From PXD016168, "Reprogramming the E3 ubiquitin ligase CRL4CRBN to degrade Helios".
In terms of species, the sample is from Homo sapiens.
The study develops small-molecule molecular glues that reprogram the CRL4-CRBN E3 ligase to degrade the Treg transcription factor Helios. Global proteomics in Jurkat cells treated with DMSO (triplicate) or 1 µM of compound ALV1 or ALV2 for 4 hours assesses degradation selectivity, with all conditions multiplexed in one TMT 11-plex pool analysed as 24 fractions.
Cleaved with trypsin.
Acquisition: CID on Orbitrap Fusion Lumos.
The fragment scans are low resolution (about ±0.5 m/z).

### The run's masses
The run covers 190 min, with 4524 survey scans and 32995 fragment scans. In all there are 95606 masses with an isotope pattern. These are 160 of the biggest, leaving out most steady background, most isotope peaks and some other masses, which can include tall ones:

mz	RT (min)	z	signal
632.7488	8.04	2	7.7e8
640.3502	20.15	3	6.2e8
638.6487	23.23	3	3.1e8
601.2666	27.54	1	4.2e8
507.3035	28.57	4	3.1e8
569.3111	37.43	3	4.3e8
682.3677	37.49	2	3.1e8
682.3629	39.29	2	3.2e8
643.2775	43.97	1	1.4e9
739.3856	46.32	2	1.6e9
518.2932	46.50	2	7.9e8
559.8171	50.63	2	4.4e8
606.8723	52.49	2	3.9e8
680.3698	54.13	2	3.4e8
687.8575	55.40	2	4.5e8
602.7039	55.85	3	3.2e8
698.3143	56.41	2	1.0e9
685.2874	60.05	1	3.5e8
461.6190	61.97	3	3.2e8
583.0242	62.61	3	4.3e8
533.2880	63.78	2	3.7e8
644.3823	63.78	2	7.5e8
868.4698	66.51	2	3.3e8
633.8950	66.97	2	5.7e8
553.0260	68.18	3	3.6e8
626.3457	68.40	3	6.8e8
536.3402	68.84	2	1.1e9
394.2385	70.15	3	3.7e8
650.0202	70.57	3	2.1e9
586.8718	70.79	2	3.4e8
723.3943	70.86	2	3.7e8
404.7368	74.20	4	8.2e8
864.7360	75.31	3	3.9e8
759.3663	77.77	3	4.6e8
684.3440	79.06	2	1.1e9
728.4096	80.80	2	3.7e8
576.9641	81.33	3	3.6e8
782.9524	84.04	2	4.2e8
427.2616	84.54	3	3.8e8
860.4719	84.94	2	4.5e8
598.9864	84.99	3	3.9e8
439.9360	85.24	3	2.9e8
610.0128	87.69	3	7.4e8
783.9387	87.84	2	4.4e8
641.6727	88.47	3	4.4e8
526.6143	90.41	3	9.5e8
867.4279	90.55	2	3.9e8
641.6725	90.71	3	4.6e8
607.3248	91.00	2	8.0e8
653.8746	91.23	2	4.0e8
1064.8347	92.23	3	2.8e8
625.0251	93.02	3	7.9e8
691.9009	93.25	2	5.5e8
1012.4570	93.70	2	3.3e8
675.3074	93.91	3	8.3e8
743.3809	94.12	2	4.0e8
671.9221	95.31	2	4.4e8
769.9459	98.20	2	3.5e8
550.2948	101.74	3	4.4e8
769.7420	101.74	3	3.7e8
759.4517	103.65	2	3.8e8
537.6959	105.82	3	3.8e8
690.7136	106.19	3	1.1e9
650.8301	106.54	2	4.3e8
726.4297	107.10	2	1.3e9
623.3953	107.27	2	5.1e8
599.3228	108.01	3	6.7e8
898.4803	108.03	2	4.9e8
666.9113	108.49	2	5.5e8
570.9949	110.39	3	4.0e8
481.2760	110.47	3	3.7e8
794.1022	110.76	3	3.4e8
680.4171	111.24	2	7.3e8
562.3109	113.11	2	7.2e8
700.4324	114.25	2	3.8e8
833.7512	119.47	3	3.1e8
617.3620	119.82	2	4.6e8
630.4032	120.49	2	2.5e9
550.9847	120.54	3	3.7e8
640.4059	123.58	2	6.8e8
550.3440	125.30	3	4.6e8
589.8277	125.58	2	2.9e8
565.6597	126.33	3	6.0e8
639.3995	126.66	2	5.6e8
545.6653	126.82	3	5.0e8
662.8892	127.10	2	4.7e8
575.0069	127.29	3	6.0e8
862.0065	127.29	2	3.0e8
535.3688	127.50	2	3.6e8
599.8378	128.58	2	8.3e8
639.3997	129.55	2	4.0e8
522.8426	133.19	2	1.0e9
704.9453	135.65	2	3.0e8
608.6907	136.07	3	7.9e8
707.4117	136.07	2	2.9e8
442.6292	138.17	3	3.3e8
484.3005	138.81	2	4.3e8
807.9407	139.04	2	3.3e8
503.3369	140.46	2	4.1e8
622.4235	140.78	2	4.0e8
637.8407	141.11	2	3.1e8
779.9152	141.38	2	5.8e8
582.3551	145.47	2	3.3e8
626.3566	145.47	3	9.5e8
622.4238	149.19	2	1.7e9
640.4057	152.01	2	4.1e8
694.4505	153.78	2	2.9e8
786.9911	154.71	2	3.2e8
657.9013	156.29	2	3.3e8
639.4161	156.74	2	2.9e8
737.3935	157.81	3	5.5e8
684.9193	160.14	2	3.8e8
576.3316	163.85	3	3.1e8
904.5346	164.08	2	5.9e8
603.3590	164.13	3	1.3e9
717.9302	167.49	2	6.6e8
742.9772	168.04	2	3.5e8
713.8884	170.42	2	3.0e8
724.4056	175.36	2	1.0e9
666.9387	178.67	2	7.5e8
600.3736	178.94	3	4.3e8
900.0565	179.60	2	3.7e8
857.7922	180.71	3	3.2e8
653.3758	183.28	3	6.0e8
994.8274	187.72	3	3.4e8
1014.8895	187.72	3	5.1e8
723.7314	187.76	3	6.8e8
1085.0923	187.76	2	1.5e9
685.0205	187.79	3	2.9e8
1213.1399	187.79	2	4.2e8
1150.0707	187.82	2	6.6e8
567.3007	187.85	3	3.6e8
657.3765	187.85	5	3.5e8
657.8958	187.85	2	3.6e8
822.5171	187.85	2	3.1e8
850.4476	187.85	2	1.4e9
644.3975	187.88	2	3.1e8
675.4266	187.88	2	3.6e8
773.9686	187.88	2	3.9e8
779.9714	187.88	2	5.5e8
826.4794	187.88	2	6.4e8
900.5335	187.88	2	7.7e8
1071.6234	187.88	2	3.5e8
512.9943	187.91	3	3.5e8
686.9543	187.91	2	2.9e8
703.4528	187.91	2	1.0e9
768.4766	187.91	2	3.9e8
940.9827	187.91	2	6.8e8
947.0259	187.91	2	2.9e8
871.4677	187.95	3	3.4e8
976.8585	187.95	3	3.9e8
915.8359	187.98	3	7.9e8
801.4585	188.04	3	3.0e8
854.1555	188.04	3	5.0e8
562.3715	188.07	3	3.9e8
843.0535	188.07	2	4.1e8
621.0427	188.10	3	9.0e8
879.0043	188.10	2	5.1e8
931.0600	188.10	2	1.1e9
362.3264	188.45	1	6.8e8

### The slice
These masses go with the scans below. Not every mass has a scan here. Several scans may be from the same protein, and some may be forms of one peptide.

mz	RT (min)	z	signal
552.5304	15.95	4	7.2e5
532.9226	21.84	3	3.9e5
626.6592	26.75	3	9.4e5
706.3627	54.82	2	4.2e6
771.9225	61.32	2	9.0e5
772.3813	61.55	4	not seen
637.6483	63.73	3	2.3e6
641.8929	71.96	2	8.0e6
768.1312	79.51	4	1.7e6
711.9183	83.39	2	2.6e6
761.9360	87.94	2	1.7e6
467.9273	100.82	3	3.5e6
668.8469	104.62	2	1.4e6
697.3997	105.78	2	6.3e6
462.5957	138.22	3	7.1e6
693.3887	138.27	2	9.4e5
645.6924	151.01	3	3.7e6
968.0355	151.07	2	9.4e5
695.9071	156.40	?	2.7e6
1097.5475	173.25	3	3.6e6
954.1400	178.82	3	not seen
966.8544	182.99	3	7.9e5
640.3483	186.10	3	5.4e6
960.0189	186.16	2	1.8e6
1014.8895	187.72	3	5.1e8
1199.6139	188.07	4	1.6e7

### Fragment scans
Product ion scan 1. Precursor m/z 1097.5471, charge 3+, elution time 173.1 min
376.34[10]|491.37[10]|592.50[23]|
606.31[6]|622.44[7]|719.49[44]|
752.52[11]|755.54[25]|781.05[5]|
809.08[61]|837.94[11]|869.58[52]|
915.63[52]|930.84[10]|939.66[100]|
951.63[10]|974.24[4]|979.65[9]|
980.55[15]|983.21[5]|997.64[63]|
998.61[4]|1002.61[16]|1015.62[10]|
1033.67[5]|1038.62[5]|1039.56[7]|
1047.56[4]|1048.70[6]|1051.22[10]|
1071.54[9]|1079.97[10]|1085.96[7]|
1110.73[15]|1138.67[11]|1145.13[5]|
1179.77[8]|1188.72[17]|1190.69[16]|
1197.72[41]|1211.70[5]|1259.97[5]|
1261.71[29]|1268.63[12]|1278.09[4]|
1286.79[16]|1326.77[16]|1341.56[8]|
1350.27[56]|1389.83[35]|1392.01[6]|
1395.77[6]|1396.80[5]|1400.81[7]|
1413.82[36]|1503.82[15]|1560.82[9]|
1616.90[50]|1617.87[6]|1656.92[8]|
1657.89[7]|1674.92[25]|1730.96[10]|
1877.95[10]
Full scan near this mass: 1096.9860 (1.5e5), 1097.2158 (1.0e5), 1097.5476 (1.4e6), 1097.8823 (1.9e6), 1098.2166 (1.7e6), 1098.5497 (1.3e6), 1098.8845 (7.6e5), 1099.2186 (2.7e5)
Assigned peaks: y1 (376.34), y2 (491.37), y3 (592.50), y4 (755.54), y5 (869.58), y6 (997.64), y7 (1110.73), y8 (1197.72), y9 (1326.77), y10 (1413.82), y11 (1560.82), y11^2 (781.05), y12 (1674.92), y12^2 (837.94), y14^2 (951.63), y15^2 (1015.62), y16^2 (1051.22), y18^2 (1145.13), y19^2 (1188.72), y21^2 (1286.79), b3 (606.31), b4 (719.49), b6 (915.63), b7 (1002.61), b9 (1190.69), b10 (1261.71), b11 (1389.83), b12 (1503.82), b12^2 (752.52), b13 (1616.90), b13^2 (809.08), b14 (1730.96), b15 (1877.95), b15^2 (939.66), b16^2 (983.21), b17^2 (1047.56), b20^2 (1211.70), b21^2 (1268.63), b22^2 (1350.27), b23^2 (1400.81), y6-H2O (979.65), y6-NH3 (980.55), y10-H2O (1395.77), y12-H2O (1656.92), b15-H2O^2 (930.84), b16-H2O^2 (974.24), b17-H2O^2 (1038.62), b19-H2O^2 (1138.67), b23-H2O^2 (1392.01), y6+i (998.61), b13+i (1617.87)
Sequence: [TMT6plex]-TDC[Carbamidomethyl]LPVSSTAQNINFSESIQNYTDK[TMT6plex] (near certain)
Source protein: RecQ-like DNA helicase BLM (BLM, P54132)

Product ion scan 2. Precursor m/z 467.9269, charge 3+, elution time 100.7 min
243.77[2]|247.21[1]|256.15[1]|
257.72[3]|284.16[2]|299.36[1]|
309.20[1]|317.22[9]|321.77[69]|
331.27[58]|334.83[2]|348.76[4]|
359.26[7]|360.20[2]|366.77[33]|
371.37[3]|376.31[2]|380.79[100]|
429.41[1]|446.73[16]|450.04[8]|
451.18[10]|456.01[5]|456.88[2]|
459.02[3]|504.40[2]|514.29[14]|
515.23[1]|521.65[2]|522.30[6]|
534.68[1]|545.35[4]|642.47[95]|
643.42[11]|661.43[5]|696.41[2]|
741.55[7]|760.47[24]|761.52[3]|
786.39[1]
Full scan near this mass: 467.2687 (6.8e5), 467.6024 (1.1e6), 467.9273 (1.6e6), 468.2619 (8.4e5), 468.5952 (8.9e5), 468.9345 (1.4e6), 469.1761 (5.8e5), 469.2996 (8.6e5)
Assigned peaks: y3 (359.26), y4 (545.35), y5 (642.47), y5^2 (321.77), y6 (741.55), y6^2 (371.37), b2 (514.29), b2^2 (257.72), b3 (661.43), b3^2 (331.27), b4 (760.47), b4^2 (380.79), b6^2 (522.30), y3+i (360.20), b2+i (515.23), b4+i (761.52)
Sequence: [TMT6plex]-M[Oxidation]HFVPWLAR (near certain)
Source protein: Large ribosomal subunit protein mL37 (MRPL37, Q9BZE1)

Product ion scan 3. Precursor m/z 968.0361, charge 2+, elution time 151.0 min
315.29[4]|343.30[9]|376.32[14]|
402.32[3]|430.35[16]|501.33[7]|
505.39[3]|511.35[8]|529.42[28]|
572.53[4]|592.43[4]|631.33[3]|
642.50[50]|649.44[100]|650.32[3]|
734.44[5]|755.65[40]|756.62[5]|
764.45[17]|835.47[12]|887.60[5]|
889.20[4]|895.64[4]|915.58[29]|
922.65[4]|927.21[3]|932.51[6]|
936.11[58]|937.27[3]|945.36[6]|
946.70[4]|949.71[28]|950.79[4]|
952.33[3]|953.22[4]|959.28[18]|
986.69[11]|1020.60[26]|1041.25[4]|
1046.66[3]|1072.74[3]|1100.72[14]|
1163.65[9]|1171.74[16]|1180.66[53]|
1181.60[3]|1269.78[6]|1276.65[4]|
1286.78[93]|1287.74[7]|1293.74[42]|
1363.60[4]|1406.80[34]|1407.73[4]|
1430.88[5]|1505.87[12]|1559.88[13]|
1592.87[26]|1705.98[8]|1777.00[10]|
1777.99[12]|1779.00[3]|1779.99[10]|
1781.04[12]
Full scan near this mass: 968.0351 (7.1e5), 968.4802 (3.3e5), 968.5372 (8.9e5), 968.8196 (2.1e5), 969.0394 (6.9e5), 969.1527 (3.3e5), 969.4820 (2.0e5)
Assigned peaks: y1 (376.32), y2 (505.39), y3 (592.43), y4 (649.44), y5 (764.45), y6 (835.47), y7 (949.71), y8 (1020.60), y9 (1180.66), y10 (1293.74), y11 (1406.80), y12 (1505.87), y13 (1592.87), b1 (343.30), b2 (430.35), b3 (529.42), b4 (642.50), b5 (755.65), b6 (915.58), b7 (986.69), b8 (1100.72), b9 (1171.74), b10 (1286.78), b12 (1430.88), b13 (1559.88), y7-NH3 (932.51), y9-NH3 (1163.65), y10-NH3 (1276.65), b10-NH3 (1269.78), a1 (315.29), a2 (402.32), a6 (887.60), a8 (1072.74), precursor-H2O^2 (959.28), y4+i (650.32), b5+i (756.62), y7+i (950.79), y9+i (1181.60), b10+i (1287.74), y11+i (1407.73)
Sequence: [TMT6plex]-LSVLLC[Carbamidomethyl]ANADGSEK[TMT6plex] (near certain)
Source protein: Major centromere autoantigen B (CENPB, P07199)

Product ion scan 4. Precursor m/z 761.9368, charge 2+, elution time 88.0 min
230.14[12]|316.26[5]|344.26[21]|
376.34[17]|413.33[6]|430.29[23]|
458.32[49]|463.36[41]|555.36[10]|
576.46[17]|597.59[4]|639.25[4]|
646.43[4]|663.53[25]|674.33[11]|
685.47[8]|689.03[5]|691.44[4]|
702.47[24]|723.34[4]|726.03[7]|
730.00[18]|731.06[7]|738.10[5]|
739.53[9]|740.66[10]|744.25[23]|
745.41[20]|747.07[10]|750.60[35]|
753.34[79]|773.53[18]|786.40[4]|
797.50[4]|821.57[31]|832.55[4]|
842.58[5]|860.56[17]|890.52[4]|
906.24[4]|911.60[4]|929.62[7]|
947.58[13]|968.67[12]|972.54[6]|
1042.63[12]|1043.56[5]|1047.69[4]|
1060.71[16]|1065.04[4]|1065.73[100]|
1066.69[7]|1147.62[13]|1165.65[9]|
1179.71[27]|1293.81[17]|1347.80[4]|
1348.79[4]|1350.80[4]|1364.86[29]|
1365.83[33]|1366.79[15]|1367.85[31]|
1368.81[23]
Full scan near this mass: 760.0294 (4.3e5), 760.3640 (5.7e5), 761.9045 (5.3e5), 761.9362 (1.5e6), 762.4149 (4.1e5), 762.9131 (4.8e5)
Assigned peaks: y1 (376.34), y2 (463.36), y3 (576.46), y4 (663.53), y5 (750.60), y6 (821.57), y7 (968.67), y8 (1065.73), y9 (1179.71), b1 (344.26), b2 (458.32), b3 (555.36), b4 (702.47), b5 (773.53), b6 (860.56), b7 (947.58), b8 (1060.71), b9 (1147.62), y4-NH3 (646.43), y8-H2O (1047.69), b4-NH3 (685.47), b6-H2O (842.58), b7-H2O (929.62), b8-H2O (1042.63), a1 (316.26), a2 (430.29), a6 (832.55), precursor-H2O^2 (753.34), y8+i (1066.69)
Sequence: [TMT6plex]-NNPFASSISK[TMT6plex] (near certain)
Source protein: Ubinuclein-1 (UBN1, Q9NPG3)

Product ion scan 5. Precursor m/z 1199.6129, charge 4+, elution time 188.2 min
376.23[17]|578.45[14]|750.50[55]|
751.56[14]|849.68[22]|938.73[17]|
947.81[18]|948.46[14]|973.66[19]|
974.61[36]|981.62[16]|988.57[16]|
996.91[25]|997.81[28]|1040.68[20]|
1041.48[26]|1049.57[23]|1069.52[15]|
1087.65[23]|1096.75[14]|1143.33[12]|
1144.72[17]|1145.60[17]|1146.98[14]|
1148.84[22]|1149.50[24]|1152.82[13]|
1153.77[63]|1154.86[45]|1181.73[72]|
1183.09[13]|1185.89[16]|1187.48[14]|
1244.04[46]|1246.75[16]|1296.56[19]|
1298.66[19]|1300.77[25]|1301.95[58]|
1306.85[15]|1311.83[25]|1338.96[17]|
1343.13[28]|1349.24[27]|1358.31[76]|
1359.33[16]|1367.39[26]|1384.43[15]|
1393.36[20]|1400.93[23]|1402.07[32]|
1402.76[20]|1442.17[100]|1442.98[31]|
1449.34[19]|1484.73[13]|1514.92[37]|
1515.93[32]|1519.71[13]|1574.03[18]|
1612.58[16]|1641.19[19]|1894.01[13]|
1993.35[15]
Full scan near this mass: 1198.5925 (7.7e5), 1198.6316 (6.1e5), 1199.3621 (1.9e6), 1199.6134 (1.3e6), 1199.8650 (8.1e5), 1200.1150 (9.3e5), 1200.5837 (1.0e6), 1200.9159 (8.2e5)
Assigned peaks: y3 (578.45), y5 (750.50), y6 (849.68), y9 (1152.82), y16 (1894.01), y16^2 (947.81), y18^2 (1040.68), y22^2 (1246.75), y24^2 (1367.39), b8 (1153.77), b9 (1300.77), b11 (1514.92), b15^2 (981.62), b17^2 (1087.65), b20^2 (1244.04), b27-H2O^2 (1612.58), y5+i (751.56), b11+i (1515.93)
Sequence: [TMT6plex]-VQEEPELVFTLGDC[Carbamidomethyl]DVIQALDLSVPLMDVGETAMVTADSK[TMT6plex] selected as M+2 (very likely)
Source protein: Peptidyl-prolyl cis-trans isomerase FKBP8 (FKBP8, Q14318)

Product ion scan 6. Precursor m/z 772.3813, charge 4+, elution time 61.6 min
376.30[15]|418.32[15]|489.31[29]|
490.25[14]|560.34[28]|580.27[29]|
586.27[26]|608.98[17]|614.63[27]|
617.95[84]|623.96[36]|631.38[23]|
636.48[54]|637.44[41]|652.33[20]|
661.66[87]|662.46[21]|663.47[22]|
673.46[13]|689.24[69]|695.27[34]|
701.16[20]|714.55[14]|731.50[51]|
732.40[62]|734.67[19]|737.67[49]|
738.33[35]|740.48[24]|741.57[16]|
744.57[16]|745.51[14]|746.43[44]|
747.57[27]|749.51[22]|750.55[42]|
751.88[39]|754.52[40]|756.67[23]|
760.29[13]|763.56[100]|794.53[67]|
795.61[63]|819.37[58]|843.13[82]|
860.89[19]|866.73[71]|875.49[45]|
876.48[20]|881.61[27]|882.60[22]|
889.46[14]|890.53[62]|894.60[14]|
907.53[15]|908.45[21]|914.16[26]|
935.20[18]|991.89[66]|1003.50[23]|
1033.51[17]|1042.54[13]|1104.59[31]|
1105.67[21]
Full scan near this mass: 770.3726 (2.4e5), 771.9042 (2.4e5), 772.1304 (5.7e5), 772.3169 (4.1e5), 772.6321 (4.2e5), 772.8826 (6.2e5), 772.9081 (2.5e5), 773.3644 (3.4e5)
Assigned peaks: y4 (418.32), y5 (489.31), y6 (560.34), y7 (631.38), y9 (875.49), y10 (1003.50), y11 (1104.59), b10^2 (734.67), b14^2 (935.20), b14^3 (623.96), b15^2 (991.89), b15^3 (661.66), b16^3 (695.27), b19^3 (819.37), b20^3 (843.13), b21^3 (866.73), b22^3 (890.53), y17^3 or b13^3 (586.27), y8 or b4 (746.43), y9+i (876.48), y11+i (1105.67)
Sequence: [TMT6plex]-QQM[Oxidation]LHAQTFHSNSLLTQEDAAAAGDR selected as M+1 (likely)
Source protein: CDP-diacylglycerol--glycerol-3-phosphate 3-phosphatidyltransferase, mitochondrial (PGS1, Q32NB8), if the peptide is right

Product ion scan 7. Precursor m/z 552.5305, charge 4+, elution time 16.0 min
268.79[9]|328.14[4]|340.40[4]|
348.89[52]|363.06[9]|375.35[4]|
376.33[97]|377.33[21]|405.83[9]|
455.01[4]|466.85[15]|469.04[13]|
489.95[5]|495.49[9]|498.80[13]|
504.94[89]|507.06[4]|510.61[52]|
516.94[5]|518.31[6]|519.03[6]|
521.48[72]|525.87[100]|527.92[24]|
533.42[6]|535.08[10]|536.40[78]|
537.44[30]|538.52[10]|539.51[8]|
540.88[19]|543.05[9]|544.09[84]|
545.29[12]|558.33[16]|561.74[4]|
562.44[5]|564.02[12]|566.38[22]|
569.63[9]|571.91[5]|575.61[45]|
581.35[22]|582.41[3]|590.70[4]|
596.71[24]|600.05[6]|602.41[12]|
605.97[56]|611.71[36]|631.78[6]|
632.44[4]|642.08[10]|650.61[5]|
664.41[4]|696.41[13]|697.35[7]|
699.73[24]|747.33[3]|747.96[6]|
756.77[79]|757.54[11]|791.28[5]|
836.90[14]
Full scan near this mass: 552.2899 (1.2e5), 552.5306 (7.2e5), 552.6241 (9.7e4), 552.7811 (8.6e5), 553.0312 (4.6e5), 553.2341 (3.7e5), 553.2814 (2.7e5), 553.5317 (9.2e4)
Assigned peaks: y1 (376.33), y2 (536.40), y2^2 (268.79), y3 (696.41), y3^2 (348.89), y4^2 (405.83), b2^2 (363.06), b4^2 (469.04), b7^2 (642.08), b8^2 (699.73), b8^3 (466.85), b9^2 (756.77), b9^3 (504.94), b11^3 (611.71), y1+i (377.33), y2+i (537.44), y3+i (697.35)
Sequence: [TMT6plex]-K[TMT6plex]HPDVSC[Carbamidomethyl]DNC[Carbamidomethyl]C[Carbamidomethyl]K[TMT6plex] (near certain)
Source protein: RecQ-like DNA helicase BLM (BLM, P54132)

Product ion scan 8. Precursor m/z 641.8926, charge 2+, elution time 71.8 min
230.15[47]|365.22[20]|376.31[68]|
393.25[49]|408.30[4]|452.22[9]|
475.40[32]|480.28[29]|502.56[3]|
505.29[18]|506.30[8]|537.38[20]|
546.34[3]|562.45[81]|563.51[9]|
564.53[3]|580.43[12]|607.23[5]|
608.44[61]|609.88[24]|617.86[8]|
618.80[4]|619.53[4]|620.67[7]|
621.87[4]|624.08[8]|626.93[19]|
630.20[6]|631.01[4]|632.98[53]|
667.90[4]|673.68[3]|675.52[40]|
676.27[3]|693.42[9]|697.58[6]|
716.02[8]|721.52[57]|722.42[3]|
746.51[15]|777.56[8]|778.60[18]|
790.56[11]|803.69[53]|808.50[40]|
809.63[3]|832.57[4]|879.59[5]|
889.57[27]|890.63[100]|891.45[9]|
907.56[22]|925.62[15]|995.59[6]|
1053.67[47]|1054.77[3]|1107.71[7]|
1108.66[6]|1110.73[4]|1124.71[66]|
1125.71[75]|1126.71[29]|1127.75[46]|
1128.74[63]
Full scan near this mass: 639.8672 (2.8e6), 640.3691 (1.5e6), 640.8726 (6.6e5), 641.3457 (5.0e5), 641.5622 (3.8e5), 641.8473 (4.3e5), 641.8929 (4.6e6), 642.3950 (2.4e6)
Assigned peaks: y1 (376.31), y2 (475.40), y3 (562.45), y4 (675.52), y5 (746.51), y6 (803.69), y7 (890.63), b1 (393.25), b2 (480.28), b3 (537.38), b4 (608.44), b5 (721.52), b6 (808.50), b7 (907.56), b6-H2O (790.56), b7-H2O (889.57), a1 (365.22), a2 (452.22), a4 (580.43), a5 (693.42), a7 (879.59), precursor-H2O^2 (632.98), y3+i (563.51), b5+i (722.42), b6+i (809.63), y7+i (891.45)
Sequence: [TMT6plex]-YSGALSVK[TMT6plex] (near certain)
Source protein: Ubinuclein-1 (UBN1, Q9NPG3)

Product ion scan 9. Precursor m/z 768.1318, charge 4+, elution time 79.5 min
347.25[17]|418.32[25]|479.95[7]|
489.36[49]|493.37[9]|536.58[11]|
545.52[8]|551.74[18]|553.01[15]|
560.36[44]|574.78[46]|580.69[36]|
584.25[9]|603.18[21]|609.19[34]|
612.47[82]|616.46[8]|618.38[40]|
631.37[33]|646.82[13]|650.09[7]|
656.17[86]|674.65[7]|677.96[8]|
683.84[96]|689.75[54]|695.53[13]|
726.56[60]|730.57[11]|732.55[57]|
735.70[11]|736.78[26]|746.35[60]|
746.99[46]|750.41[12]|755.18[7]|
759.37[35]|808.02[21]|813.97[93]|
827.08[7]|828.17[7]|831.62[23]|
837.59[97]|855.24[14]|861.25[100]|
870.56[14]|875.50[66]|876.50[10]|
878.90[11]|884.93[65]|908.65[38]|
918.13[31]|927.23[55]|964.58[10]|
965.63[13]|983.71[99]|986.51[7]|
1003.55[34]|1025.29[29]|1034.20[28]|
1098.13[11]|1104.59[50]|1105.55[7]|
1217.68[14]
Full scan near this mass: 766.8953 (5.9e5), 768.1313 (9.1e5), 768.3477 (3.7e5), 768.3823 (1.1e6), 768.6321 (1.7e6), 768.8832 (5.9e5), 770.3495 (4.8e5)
Assigned peaks: y3 (347.25), y4 (418.32), y5 (489.36), y6 (560.36), y7 (631.37), y8 (746.35), y9 (875.50), y10 (1003.55), y11 (1104.59), y11^2 (553.01), y12 (1217.68), b4 (730.57), b8^2 (584.25), b10^2 (726.56), b12^2 (827.08), b13^2 (870.56), b14^2 (927.23), b15^2 (983.71), b15^3 (656.17), b16^2 (1034.20), b17^2 (1098.13), b17^3 (732.55), b19^3 (813.97), b20^3 (837.59), b22^3 (884.93), b23^3 (908.65), y10-NH3 (986.51), b16-H2O^2 (1025.29), y17^2 or b22-H2O^3 (878.90), y9+i (876.50), y11+i (1105.55)
Sequence: [TMT6plex]-QQMLHAQTFHSNSLLTQEDAAAAGDR (near certain)
Source protein: CDP-diacylglycerol--glycerol-3-phosphate 3-phosphatidyltransferase, mitochondrial (PGS1, Q32NB8)

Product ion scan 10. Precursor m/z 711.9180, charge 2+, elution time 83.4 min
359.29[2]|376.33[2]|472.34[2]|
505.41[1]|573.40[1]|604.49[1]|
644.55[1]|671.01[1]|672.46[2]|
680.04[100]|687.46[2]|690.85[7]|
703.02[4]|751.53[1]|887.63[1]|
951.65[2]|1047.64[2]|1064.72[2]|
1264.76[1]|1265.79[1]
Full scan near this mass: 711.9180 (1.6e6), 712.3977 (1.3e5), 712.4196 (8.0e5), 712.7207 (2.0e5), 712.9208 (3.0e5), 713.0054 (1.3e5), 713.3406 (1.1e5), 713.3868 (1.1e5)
Assigned peaks: y1 (376.33), y2 (505.41), y3 (604.49), b2 (472.34), b3 (573.40), b4 (672.46), precursor-H2O^2 (703.02)
Sequence: [TMT6plex]-EITVM[Oxidation]VEK[TMT6plex] (very likely)
Source protein: Golgin subfamily A member 4 (GOLGA4, Q13439)

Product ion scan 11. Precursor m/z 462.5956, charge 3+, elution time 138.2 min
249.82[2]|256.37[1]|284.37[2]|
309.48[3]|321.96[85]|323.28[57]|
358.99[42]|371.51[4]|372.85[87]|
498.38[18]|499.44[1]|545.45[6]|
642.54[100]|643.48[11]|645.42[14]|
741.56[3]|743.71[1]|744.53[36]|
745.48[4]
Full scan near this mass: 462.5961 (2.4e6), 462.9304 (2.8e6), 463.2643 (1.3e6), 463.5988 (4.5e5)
Against scan 2, the neutral mass is about 15.99 Da lighter. Recurring here: scan 2's y4, y5, y5^2, y6 and y6^2. Moved by the same mass, divided by the ion's charge: scan 2's b2 to 498.38, b3 to 645.42, b3^2 to 323.28, b4 to 744.53, b4^2 to 372.85.
Assigned peaks: y4 (545.45), y5 (642.54), y5^2 (321.96), y6 (741.56), y6^2 (371.51), b2 (498.38), b3 (645.42), b3^2 (323.28), b4 (744.53), b4^2 (372.85), b2+i (499.44), y5+i (643.48), b4+i (745.48)
Sequence: [TMT6plex]-MHFVPWLAR (near certain)
Source protein: Large ribosomal subunit protein mL37 (MRPL37, Q9BZE1)

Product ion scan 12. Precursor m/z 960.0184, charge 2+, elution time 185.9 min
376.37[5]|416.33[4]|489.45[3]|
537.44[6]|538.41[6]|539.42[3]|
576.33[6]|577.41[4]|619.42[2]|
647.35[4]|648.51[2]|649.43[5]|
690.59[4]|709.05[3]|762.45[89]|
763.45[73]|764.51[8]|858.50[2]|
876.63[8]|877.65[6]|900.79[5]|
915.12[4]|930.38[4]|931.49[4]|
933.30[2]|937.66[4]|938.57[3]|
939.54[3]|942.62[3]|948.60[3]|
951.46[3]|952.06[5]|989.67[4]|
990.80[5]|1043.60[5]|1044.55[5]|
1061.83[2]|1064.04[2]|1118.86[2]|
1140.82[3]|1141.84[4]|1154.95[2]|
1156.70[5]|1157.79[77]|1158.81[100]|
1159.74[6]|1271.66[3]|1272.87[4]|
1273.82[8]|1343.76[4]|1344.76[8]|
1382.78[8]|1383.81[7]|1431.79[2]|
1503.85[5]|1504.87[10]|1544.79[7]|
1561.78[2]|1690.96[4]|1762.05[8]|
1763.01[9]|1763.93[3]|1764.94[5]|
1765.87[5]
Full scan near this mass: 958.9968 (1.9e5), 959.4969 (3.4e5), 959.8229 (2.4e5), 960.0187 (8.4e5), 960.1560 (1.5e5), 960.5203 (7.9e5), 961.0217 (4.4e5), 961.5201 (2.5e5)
Assigned peaks: y1 (376.37), y2 (489.45), y3 (649.43), y5 (876.63), y6 (989.67), y8 (1157.79), y9 (1272.87), y10 (1343.76), y11 (1503.85), b1 (416.33), b2 (576.33), b3 (647.35), b4 (762.45), b6 (930.38), b7 (1043.60), b8 (1156.70), y5-H2O (858.50), y8-NH3 (1140.82), a3 (619.42), b3+i (648.51), y5+i (877.65)
Sequence: [TMT6plex]-WC[Carbamidomethyl]ADPALLNC[Carbamidomethyl]LK[TMT6plex] (near certain)
Source protein: E3 ubiquitin-protein ligase UBR1 (UBR1, Q8IWV7)

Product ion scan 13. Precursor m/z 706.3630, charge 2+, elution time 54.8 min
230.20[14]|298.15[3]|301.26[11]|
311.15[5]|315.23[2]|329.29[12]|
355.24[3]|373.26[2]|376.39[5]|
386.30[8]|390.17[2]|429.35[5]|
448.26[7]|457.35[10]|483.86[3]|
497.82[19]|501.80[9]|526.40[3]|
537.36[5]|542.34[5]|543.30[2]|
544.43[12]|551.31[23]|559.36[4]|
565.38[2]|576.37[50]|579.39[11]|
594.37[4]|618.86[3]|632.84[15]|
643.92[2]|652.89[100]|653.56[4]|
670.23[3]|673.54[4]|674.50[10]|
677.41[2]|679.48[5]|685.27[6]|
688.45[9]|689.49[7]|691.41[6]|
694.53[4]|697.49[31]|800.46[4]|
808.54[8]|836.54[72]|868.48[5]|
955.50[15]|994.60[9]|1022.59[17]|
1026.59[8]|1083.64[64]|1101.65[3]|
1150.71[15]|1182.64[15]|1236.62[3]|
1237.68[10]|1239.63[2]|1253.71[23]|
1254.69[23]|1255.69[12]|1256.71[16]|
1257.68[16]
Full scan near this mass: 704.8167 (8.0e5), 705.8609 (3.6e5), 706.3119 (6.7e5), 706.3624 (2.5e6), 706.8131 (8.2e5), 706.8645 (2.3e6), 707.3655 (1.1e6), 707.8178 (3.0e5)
Assigned peaks: y3 (390.17), y4 (576.37), y6 (868.48), y7 (955.50), y8 (1026.59), y9 (1083.64), y9^2 (542.34), b1 (329.29), b2 (386.30), b3 (457.35), b4 (544.43), b6 (836.54), b7 (1022.59), b8 (1150.71), b9 (1237.68), y3-NH3 (373.26), y4-NH3 (559.36), y5-NH3 (688.45), b4-H2O (526.40), a1 (301.26), a3 (429.35), a5 (679.48), a6 (808.54), a7 (994.60), precursor-H2O^2 (697.49)
Sequence: [TMT6plex]-VGASYEWQSR (near certain)
Source protein: Sp110 nuclear body protein (SP110, Q9HB58)

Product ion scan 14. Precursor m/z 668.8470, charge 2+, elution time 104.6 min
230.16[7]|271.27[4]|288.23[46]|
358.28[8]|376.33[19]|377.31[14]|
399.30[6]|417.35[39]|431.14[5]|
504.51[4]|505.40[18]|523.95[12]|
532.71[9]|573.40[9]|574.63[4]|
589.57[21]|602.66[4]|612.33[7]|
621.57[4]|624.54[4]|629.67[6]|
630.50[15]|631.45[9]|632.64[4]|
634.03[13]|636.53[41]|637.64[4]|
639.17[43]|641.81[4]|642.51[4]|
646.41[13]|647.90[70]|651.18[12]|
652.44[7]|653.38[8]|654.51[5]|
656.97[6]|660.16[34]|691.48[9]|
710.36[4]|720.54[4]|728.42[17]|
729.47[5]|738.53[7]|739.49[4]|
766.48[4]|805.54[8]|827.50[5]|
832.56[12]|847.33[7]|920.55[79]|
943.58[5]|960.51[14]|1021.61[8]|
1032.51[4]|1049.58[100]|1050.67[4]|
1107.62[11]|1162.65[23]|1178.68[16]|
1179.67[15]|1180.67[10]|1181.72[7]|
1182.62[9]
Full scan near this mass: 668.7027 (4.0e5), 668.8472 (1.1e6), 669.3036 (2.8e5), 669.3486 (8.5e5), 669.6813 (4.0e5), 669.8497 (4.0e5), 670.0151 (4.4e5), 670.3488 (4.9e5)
Assigned peaks: y2 (288.23), y3 (417.35), y5 (646.41), y6 (832.56), y7 (960.51), b1 (377.31), b2 (505.40), b3 (691.48), b4 (805.54), b5 (920.55), b6 (1049.58), b7 (1162.65), y2-NH3 (271.27), y3-H2O (399.30), y7-NH3 (943.58), b6-NH3 (1032.51), a6 (1021.61), precursor-H2O^2 (660.16), b6+i (1050.67)
Sequence: [TMT6plex]-FQWNDEIR (near certain)
Source protein: Ubinuclein-1 (UBN1, Q9NPG3)

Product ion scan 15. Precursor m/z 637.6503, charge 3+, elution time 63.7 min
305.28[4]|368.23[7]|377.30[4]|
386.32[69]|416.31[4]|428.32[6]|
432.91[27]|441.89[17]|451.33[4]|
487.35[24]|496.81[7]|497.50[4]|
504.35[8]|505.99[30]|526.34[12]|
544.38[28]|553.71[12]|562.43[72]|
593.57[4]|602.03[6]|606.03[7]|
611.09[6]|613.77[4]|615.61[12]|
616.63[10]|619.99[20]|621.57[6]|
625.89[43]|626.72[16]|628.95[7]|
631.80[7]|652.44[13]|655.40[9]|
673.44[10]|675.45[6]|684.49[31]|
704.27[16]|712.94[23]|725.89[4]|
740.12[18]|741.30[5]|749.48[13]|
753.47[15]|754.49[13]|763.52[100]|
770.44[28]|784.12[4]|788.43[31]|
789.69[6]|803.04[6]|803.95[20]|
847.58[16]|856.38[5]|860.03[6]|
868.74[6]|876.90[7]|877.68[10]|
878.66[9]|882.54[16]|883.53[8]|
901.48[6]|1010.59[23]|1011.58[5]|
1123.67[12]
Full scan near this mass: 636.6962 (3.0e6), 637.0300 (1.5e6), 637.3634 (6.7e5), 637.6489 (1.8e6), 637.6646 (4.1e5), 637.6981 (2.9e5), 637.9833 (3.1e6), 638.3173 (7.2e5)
Assigned peaks: y3 (386.32), y4 (487.35), y5 (544.38), y6 (673.44), y7 (788.43), y8 (901.48), y8^2 (451.33), b4 (652.44), b5 (753.47), b6 (882.54), b7 (1010.59), b7^2 (505.99), b8 (1123.67), b8^2 (562.43), b9^2 (619.99), b10^2 (684.49), b11^2 (712.94), b12^2 (763.52), y5-H2O (526.34), y6-H2O (655.40), y7-H2O (770.44), b7-H2O^2 (496.81), b10-H2O^2 (675.45), b13-H2O^2 (803.04), b14-H2O^2 (860.03), b6+i (883.53)
Sequence: [TMT6plex]-TSSFTEQLDEGTPNR (near certain)
Source protein: Golgin subfamily A member 4 (GOLGA4, Q13439)

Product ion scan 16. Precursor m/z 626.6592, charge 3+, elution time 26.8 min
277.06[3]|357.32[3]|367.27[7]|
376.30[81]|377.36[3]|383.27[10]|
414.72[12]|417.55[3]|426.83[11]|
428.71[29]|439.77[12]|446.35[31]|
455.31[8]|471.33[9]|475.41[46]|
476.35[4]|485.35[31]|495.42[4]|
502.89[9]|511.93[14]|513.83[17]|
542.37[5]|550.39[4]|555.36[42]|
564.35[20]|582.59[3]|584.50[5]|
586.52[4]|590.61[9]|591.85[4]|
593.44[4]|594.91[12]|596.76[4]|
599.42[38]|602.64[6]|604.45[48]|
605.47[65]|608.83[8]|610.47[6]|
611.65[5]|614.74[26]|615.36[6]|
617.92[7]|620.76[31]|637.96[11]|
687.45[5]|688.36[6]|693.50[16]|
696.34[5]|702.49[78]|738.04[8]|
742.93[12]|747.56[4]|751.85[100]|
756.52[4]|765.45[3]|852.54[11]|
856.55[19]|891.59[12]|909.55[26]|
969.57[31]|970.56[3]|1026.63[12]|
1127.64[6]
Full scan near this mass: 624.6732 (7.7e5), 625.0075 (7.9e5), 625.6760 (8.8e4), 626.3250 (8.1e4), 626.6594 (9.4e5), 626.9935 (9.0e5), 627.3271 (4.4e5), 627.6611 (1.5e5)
Assigned peaks: y1 (376.30), y2 (475.41), y3 (604.45), y5 (852.54), y5^2 (426.83), y6 (909.55), y6^2 (455.31), y7^2 (511.93), y13^2 (756.52), b1 (367.27), b3 (495.42), b6 (696.34), b7 (856.55), b7^2 (428.71), b8 (969.57), b8^2 (485.35), b9 (1026.63), b9^2 (513.83), b10 (1127.64), b10^2 (564.35), b11^2 (637.96), b12^2 (702.49), b13^2 (751.85), y3-H2O (586.52), y6-H2O (891.59), y7-H2O^2 (502.89), y13-H2O^2 (747.56), b10-H2O^2 (555.36), b12-H2O^2 (693.50), b13-H2O^2 (742.93), y1+i (377.36), b8+i (970.56)
Sequence: [TMT6plex]-HGAGSGC[Carbamidomethyl]LGTM[Oxidation]EVK[TMT6plex] (near certain)
Source protein: Partitioning defective 6 homolog beta (PARD6B, Q9BYG5)

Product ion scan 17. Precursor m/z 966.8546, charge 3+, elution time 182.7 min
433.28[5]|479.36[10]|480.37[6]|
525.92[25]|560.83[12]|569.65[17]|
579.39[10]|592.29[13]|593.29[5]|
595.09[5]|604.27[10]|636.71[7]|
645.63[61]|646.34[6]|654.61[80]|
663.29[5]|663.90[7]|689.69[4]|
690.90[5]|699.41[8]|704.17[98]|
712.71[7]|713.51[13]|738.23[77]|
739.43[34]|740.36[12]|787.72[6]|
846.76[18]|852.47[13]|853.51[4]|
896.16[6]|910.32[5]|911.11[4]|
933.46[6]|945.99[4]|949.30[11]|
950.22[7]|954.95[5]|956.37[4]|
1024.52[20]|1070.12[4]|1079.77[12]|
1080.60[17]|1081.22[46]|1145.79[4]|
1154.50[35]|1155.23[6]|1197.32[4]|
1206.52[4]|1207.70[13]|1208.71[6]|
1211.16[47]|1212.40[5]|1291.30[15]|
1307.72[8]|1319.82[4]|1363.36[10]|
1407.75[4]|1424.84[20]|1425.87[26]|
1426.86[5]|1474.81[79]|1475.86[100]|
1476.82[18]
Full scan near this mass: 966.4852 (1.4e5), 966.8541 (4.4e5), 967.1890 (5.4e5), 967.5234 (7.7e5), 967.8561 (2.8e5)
Assigned peaks: y4 (479.36), y5 (592.29), y6 (739.43), y7 (852.47), y9 (1079.77), y10 (1207.70), y12^2 (689.69), y13 (1474.81), y13^2 (738.23), y14^2 (787.72), b2 (480.37), b3 (579.39), b6^2 (433.28), b8^2 (525.92), b9^2 (569.65), b12 (1424.84), b15^2 (846.76), b18^2 (1024.52), b19^2 (1080.60), b20^2 (1154.50), b21^2 (1211.16), b11-H2O (1307.72), b12-NH3 (1407.75), b12-H2O^2 (704.17), y5+i (593.29), y6+i (740.36), y7+i (853.51), y10+i (1208.71)
Sequence: [TMT6plex]-HLVTGQNASSTVPAVQNLLFLC[Carbamidomethyl]GSR (near certain)
Source protein: Glutamine amidotransferase-like class 1 domain-containing protein 1 (GATD1, Q8NB37)

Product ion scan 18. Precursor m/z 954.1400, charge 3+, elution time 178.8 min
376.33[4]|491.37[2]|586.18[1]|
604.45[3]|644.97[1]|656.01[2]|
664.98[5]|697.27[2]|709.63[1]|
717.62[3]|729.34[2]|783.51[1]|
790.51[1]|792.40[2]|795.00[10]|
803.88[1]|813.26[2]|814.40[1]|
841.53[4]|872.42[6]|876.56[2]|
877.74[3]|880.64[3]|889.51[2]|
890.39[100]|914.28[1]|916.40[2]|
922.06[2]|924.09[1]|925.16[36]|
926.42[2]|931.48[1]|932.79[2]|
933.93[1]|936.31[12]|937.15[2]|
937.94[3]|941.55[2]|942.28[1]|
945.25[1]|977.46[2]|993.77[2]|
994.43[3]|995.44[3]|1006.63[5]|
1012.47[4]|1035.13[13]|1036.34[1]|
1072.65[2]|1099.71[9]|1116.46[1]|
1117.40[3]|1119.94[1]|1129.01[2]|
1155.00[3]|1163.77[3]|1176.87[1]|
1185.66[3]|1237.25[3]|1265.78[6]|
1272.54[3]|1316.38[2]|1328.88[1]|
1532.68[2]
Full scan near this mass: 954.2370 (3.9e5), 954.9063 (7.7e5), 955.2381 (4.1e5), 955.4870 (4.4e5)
Assigned peaks: y1 (376.33), y2 (491.37), y3 (604.45), y4 (717.62), y5 (880.64), y9^2 (664.98), y11^2 (795.00), y12^2 (876.56), y13^2 (925.16), y14^2 (1006.63), y15^2 (1035.13), y16^2 (1099.71), y17^2 (1163.77), y18^2 (1237.25), y19^2 (1265.78), y20^2 (1316.38), b9 (1012.47), b11 (1272.54), b13 (1532.68), b18^2 (1072.65), b19^2 (1129.01), b20^2 (1185.66), b9-H2O (994.43), b9-NH3 (995.44)
Sequence: NDTGFQEGYPYPYPHTLYLLDK[TMT6plex] (near certain)
Source protein: Large ribosomal subunit protein mL37 (MRPL37, Q9BZE1)

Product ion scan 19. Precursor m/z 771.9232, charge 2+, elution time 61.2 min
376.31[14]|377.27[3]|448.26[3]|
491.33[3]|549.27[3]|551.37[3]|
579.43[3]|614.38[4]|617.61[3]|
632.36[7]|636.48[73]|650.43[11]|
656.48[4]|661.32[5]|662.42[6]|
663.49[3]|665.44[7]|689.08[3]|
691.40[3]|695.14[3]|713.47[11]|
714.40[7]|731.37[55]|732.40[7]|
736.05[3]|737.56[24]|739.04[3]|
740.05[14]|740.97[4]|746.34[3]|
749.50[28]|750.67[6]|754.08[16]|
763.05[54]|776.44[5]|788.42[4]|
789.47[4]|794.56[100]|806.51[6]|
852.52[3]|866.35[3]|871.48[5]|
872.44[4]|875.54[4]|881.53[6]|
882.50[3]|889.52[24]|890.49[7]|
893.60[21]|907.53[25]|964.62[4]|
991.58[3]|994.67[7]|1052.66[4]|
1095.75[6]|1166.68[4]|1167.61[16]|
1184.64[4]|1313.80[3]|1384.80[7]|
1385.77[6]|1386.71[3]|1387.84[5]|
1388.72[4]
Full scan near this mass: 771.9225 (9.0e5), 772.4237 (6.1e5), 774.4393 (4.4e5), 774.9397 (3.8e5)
Assigned peaks: y1 (376.31), y3 (636.48), y4 (737.56), y5 (794.56), y6 (893.60), y7 (994.67), y8 (1095.75), y9 (1166.68), y10^2 (665.44), b3 (377.27), b4 (448.26), b5 (549.27), b6 (650.43), b7 (749.50), b8 (806.51), b9 (907.53), b11 (1167.61), y5-H2O (776.44), y6-H2O (875.54), b6-H2O (632.36), b7-H2O (731.37), b8-H2O (788.42), b9-H2O (889.52), precursor-H2O^2 (763.05), b7+i (750.67)
Sequence: NVYATTVGTPYK[TMT6plex] (near certain)
Source protein: Golgin subfamily A member 4 (GOLGA4, Q13439)

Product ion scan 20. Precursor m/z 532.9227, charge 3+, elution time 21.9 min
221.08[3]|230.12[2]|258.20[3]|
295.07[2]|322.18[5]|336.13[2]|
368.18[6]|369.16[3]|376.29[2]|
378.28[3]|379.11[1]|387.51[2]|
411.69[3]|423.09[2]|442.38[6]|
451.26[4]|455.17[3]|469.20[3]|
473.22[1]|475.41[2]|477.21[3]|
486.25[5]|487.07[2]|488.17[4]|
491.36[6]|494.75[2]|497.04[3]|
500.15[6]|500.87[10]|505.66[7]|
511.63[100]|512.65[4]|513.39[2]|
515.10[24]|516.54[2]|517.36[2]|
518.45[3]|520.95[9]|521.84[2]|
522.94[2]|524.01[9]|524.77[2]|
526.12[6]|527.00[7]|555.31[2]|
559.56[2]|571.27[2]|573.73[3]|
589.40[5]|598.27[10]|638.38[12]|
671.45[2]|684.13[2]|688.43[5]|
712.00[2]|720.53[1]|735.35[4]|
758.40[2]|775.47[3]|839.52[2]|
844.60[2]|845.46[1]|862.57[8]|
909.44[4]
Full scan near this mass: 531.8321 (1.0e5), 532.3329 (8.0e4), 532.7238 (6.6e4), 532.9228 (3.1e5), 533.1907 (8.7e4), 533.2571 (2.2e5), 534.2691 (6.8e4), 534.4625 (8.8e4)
Assigned peaks: y2 (322.18), y3 (451.26), y4 (598.27), y5 (735.35), y5^2 (368.18), y6^2 (411.69), y7 (909.44), y9^2 (555.31), b3 (589.40), b4 (688.43), b5 (775.47), b6 (862.57), b9^2 (638.38), b10^2 (712.00)
Sequence: [TMT6plex]-EETVSSHFEM[Oxidation]R (near certain)
Source protein: Golgin subfamily A member 4 (GOLGA4, Q13439)

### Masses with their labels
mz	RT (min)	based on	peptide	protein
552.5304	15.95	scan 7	[TMT6plex]-K[TMT6plex]HPDVSC[Carbamidomethyl]DNC[Carbamidomethyl]C[Carbamidomethyl]K[TMT6plex]	BLM
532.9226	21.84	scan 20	[TMT6plex]-EETVSSHFEM[Oxidation]R	GOLGA4
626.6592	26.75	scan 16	[TMT6plex]-HGAGSGC[Carbamidomethyl]LGTM[Oxidation]EVK[TMT6plex]	PARD6B
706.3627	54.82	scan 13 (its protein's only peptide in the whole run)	[TMT6plex]-VGASYEWQSR	SP110 (rests on one peptide)
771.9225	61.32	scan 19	NVYATTVGTPYK[TMT6plex]	GOLGA4
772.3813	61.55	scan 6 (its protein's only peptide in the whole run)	[TMT6plex]-QQM[Oxidation]LHAQTFHSNSLLTQEDAAAAGDR selected as M+1 (uncertain)	PGS1, if the peptide is right (rests on one peptide)
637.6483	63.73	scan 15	[TMT6plex]-TSSFTEQLDEGTPNR	GOLGA4
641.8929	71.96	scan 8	[TMT6plex]-YSGALSVK[TMT6plex]	UBN1
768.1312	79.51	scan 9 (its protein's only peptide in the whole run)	[TMT6plex]-QQMLHAQTFHSNSLLTQEDAAAAGDR	PGS1 (rests on one peptide)
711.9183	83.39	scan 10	[TMT6plex]-EITVM[Oxidation]VEK[TMT6plex]	GOLGA4
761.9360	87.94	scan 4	[TMT6plex]-NNPFASSISK[TMT6plex]	UBN1
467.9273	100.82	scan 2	[TMT6plex]-M[Oxidation]HFVPWLAR	MRPL37
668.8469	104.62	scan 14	[TMT6plex]-FQWNDEIR	UBN1
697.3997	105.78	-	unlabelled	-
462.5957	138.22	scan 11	[TMT6plex]-MHFVPWLAR	MRPL37
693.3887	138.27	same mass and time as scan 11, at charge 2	[TMT6plex]-MHFVPWLAR	MRPL37
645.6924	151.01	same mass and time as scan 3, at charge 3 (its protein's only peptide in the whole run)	[TMT6plex]-LSVLLC[Carbamidomethyl]ANADGSEK[TMT6plex]	CENPB (rests on one peptide)
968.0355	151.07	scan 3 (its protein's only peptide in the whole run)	[TMT6plex]-LSVLLC[Carbamidomethyl]ANADGSEK[TMT6plex]	CENPB (rests on one peptide)
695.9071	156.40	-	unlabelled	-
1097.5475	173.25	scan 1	[TMT6plex]-TDC[Carbamidomethyl]LPVSSTAQNINFSESIQNYTDK[TMT6plex]	BLM
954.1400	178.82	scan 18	NDTGFQEGYPYPYPHTLYLLDK[TMT6plex]	MRPL37
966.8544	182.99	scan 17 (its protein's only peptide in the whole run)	[TMT6plex]-HLVTGQNASSTVPAVQNLLFLC[Carbamidomethyl]GSR	GATD1 (rests on one peptide)
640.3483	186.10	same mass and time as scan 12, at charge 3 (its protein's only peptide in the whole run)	[TMT6plex]-WC[Carbamidomethyl]ADPALLNC[Carbamidomethyl]LK[TMT6plex]	UBR1 (rests on one peptide)
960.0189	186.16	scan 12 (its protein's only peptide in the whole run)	[TMT6plex]-WC[Carbamidomethyl]ADPALLNC[Carbamidomethyl]LK[TMT6plex]	UBR1 (rests on one peptide)
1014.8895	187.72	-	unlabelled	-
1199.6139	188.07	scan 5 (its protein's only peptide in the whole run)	[TMT6plex]-VQEEPELVFTLGDC[Carbamidomethyl]DVIQALDLSVPLMDVGETAMVTADSK[TMT6plex] selected as M+2	FKBP8 (rests on one peptide)

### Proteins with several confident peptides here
- Scans 1 and 7: 2 peptides of RecQ-like DNA helicase BLM (BLM, P54132). These scans cover residues 605-629 and 1057-1068 of its 1417 residues.
- Scans 2, 11 and 18: 2 peptides of Large ribosomal subunit protein mL37 (MRPL37, Q9BZE1). These scans cover residues 64-72 and 275-296 of its 423 residues.
- Scans 4, 8 and 14: 3 peptides of Ubinuclein-1 (UBN1, Q9NPG3). These scans cover residues 239-246, 513-520 and 901-910 of its 1134 residues.
- Scans 10, 15, 19 and 20: 4 peptides of Golgin subfamily A member 4 (GOLGA4, Q13439). These scans cover residues 39-53, 604-611, 1760-1770 and 2146-2157 of its 2230 residues.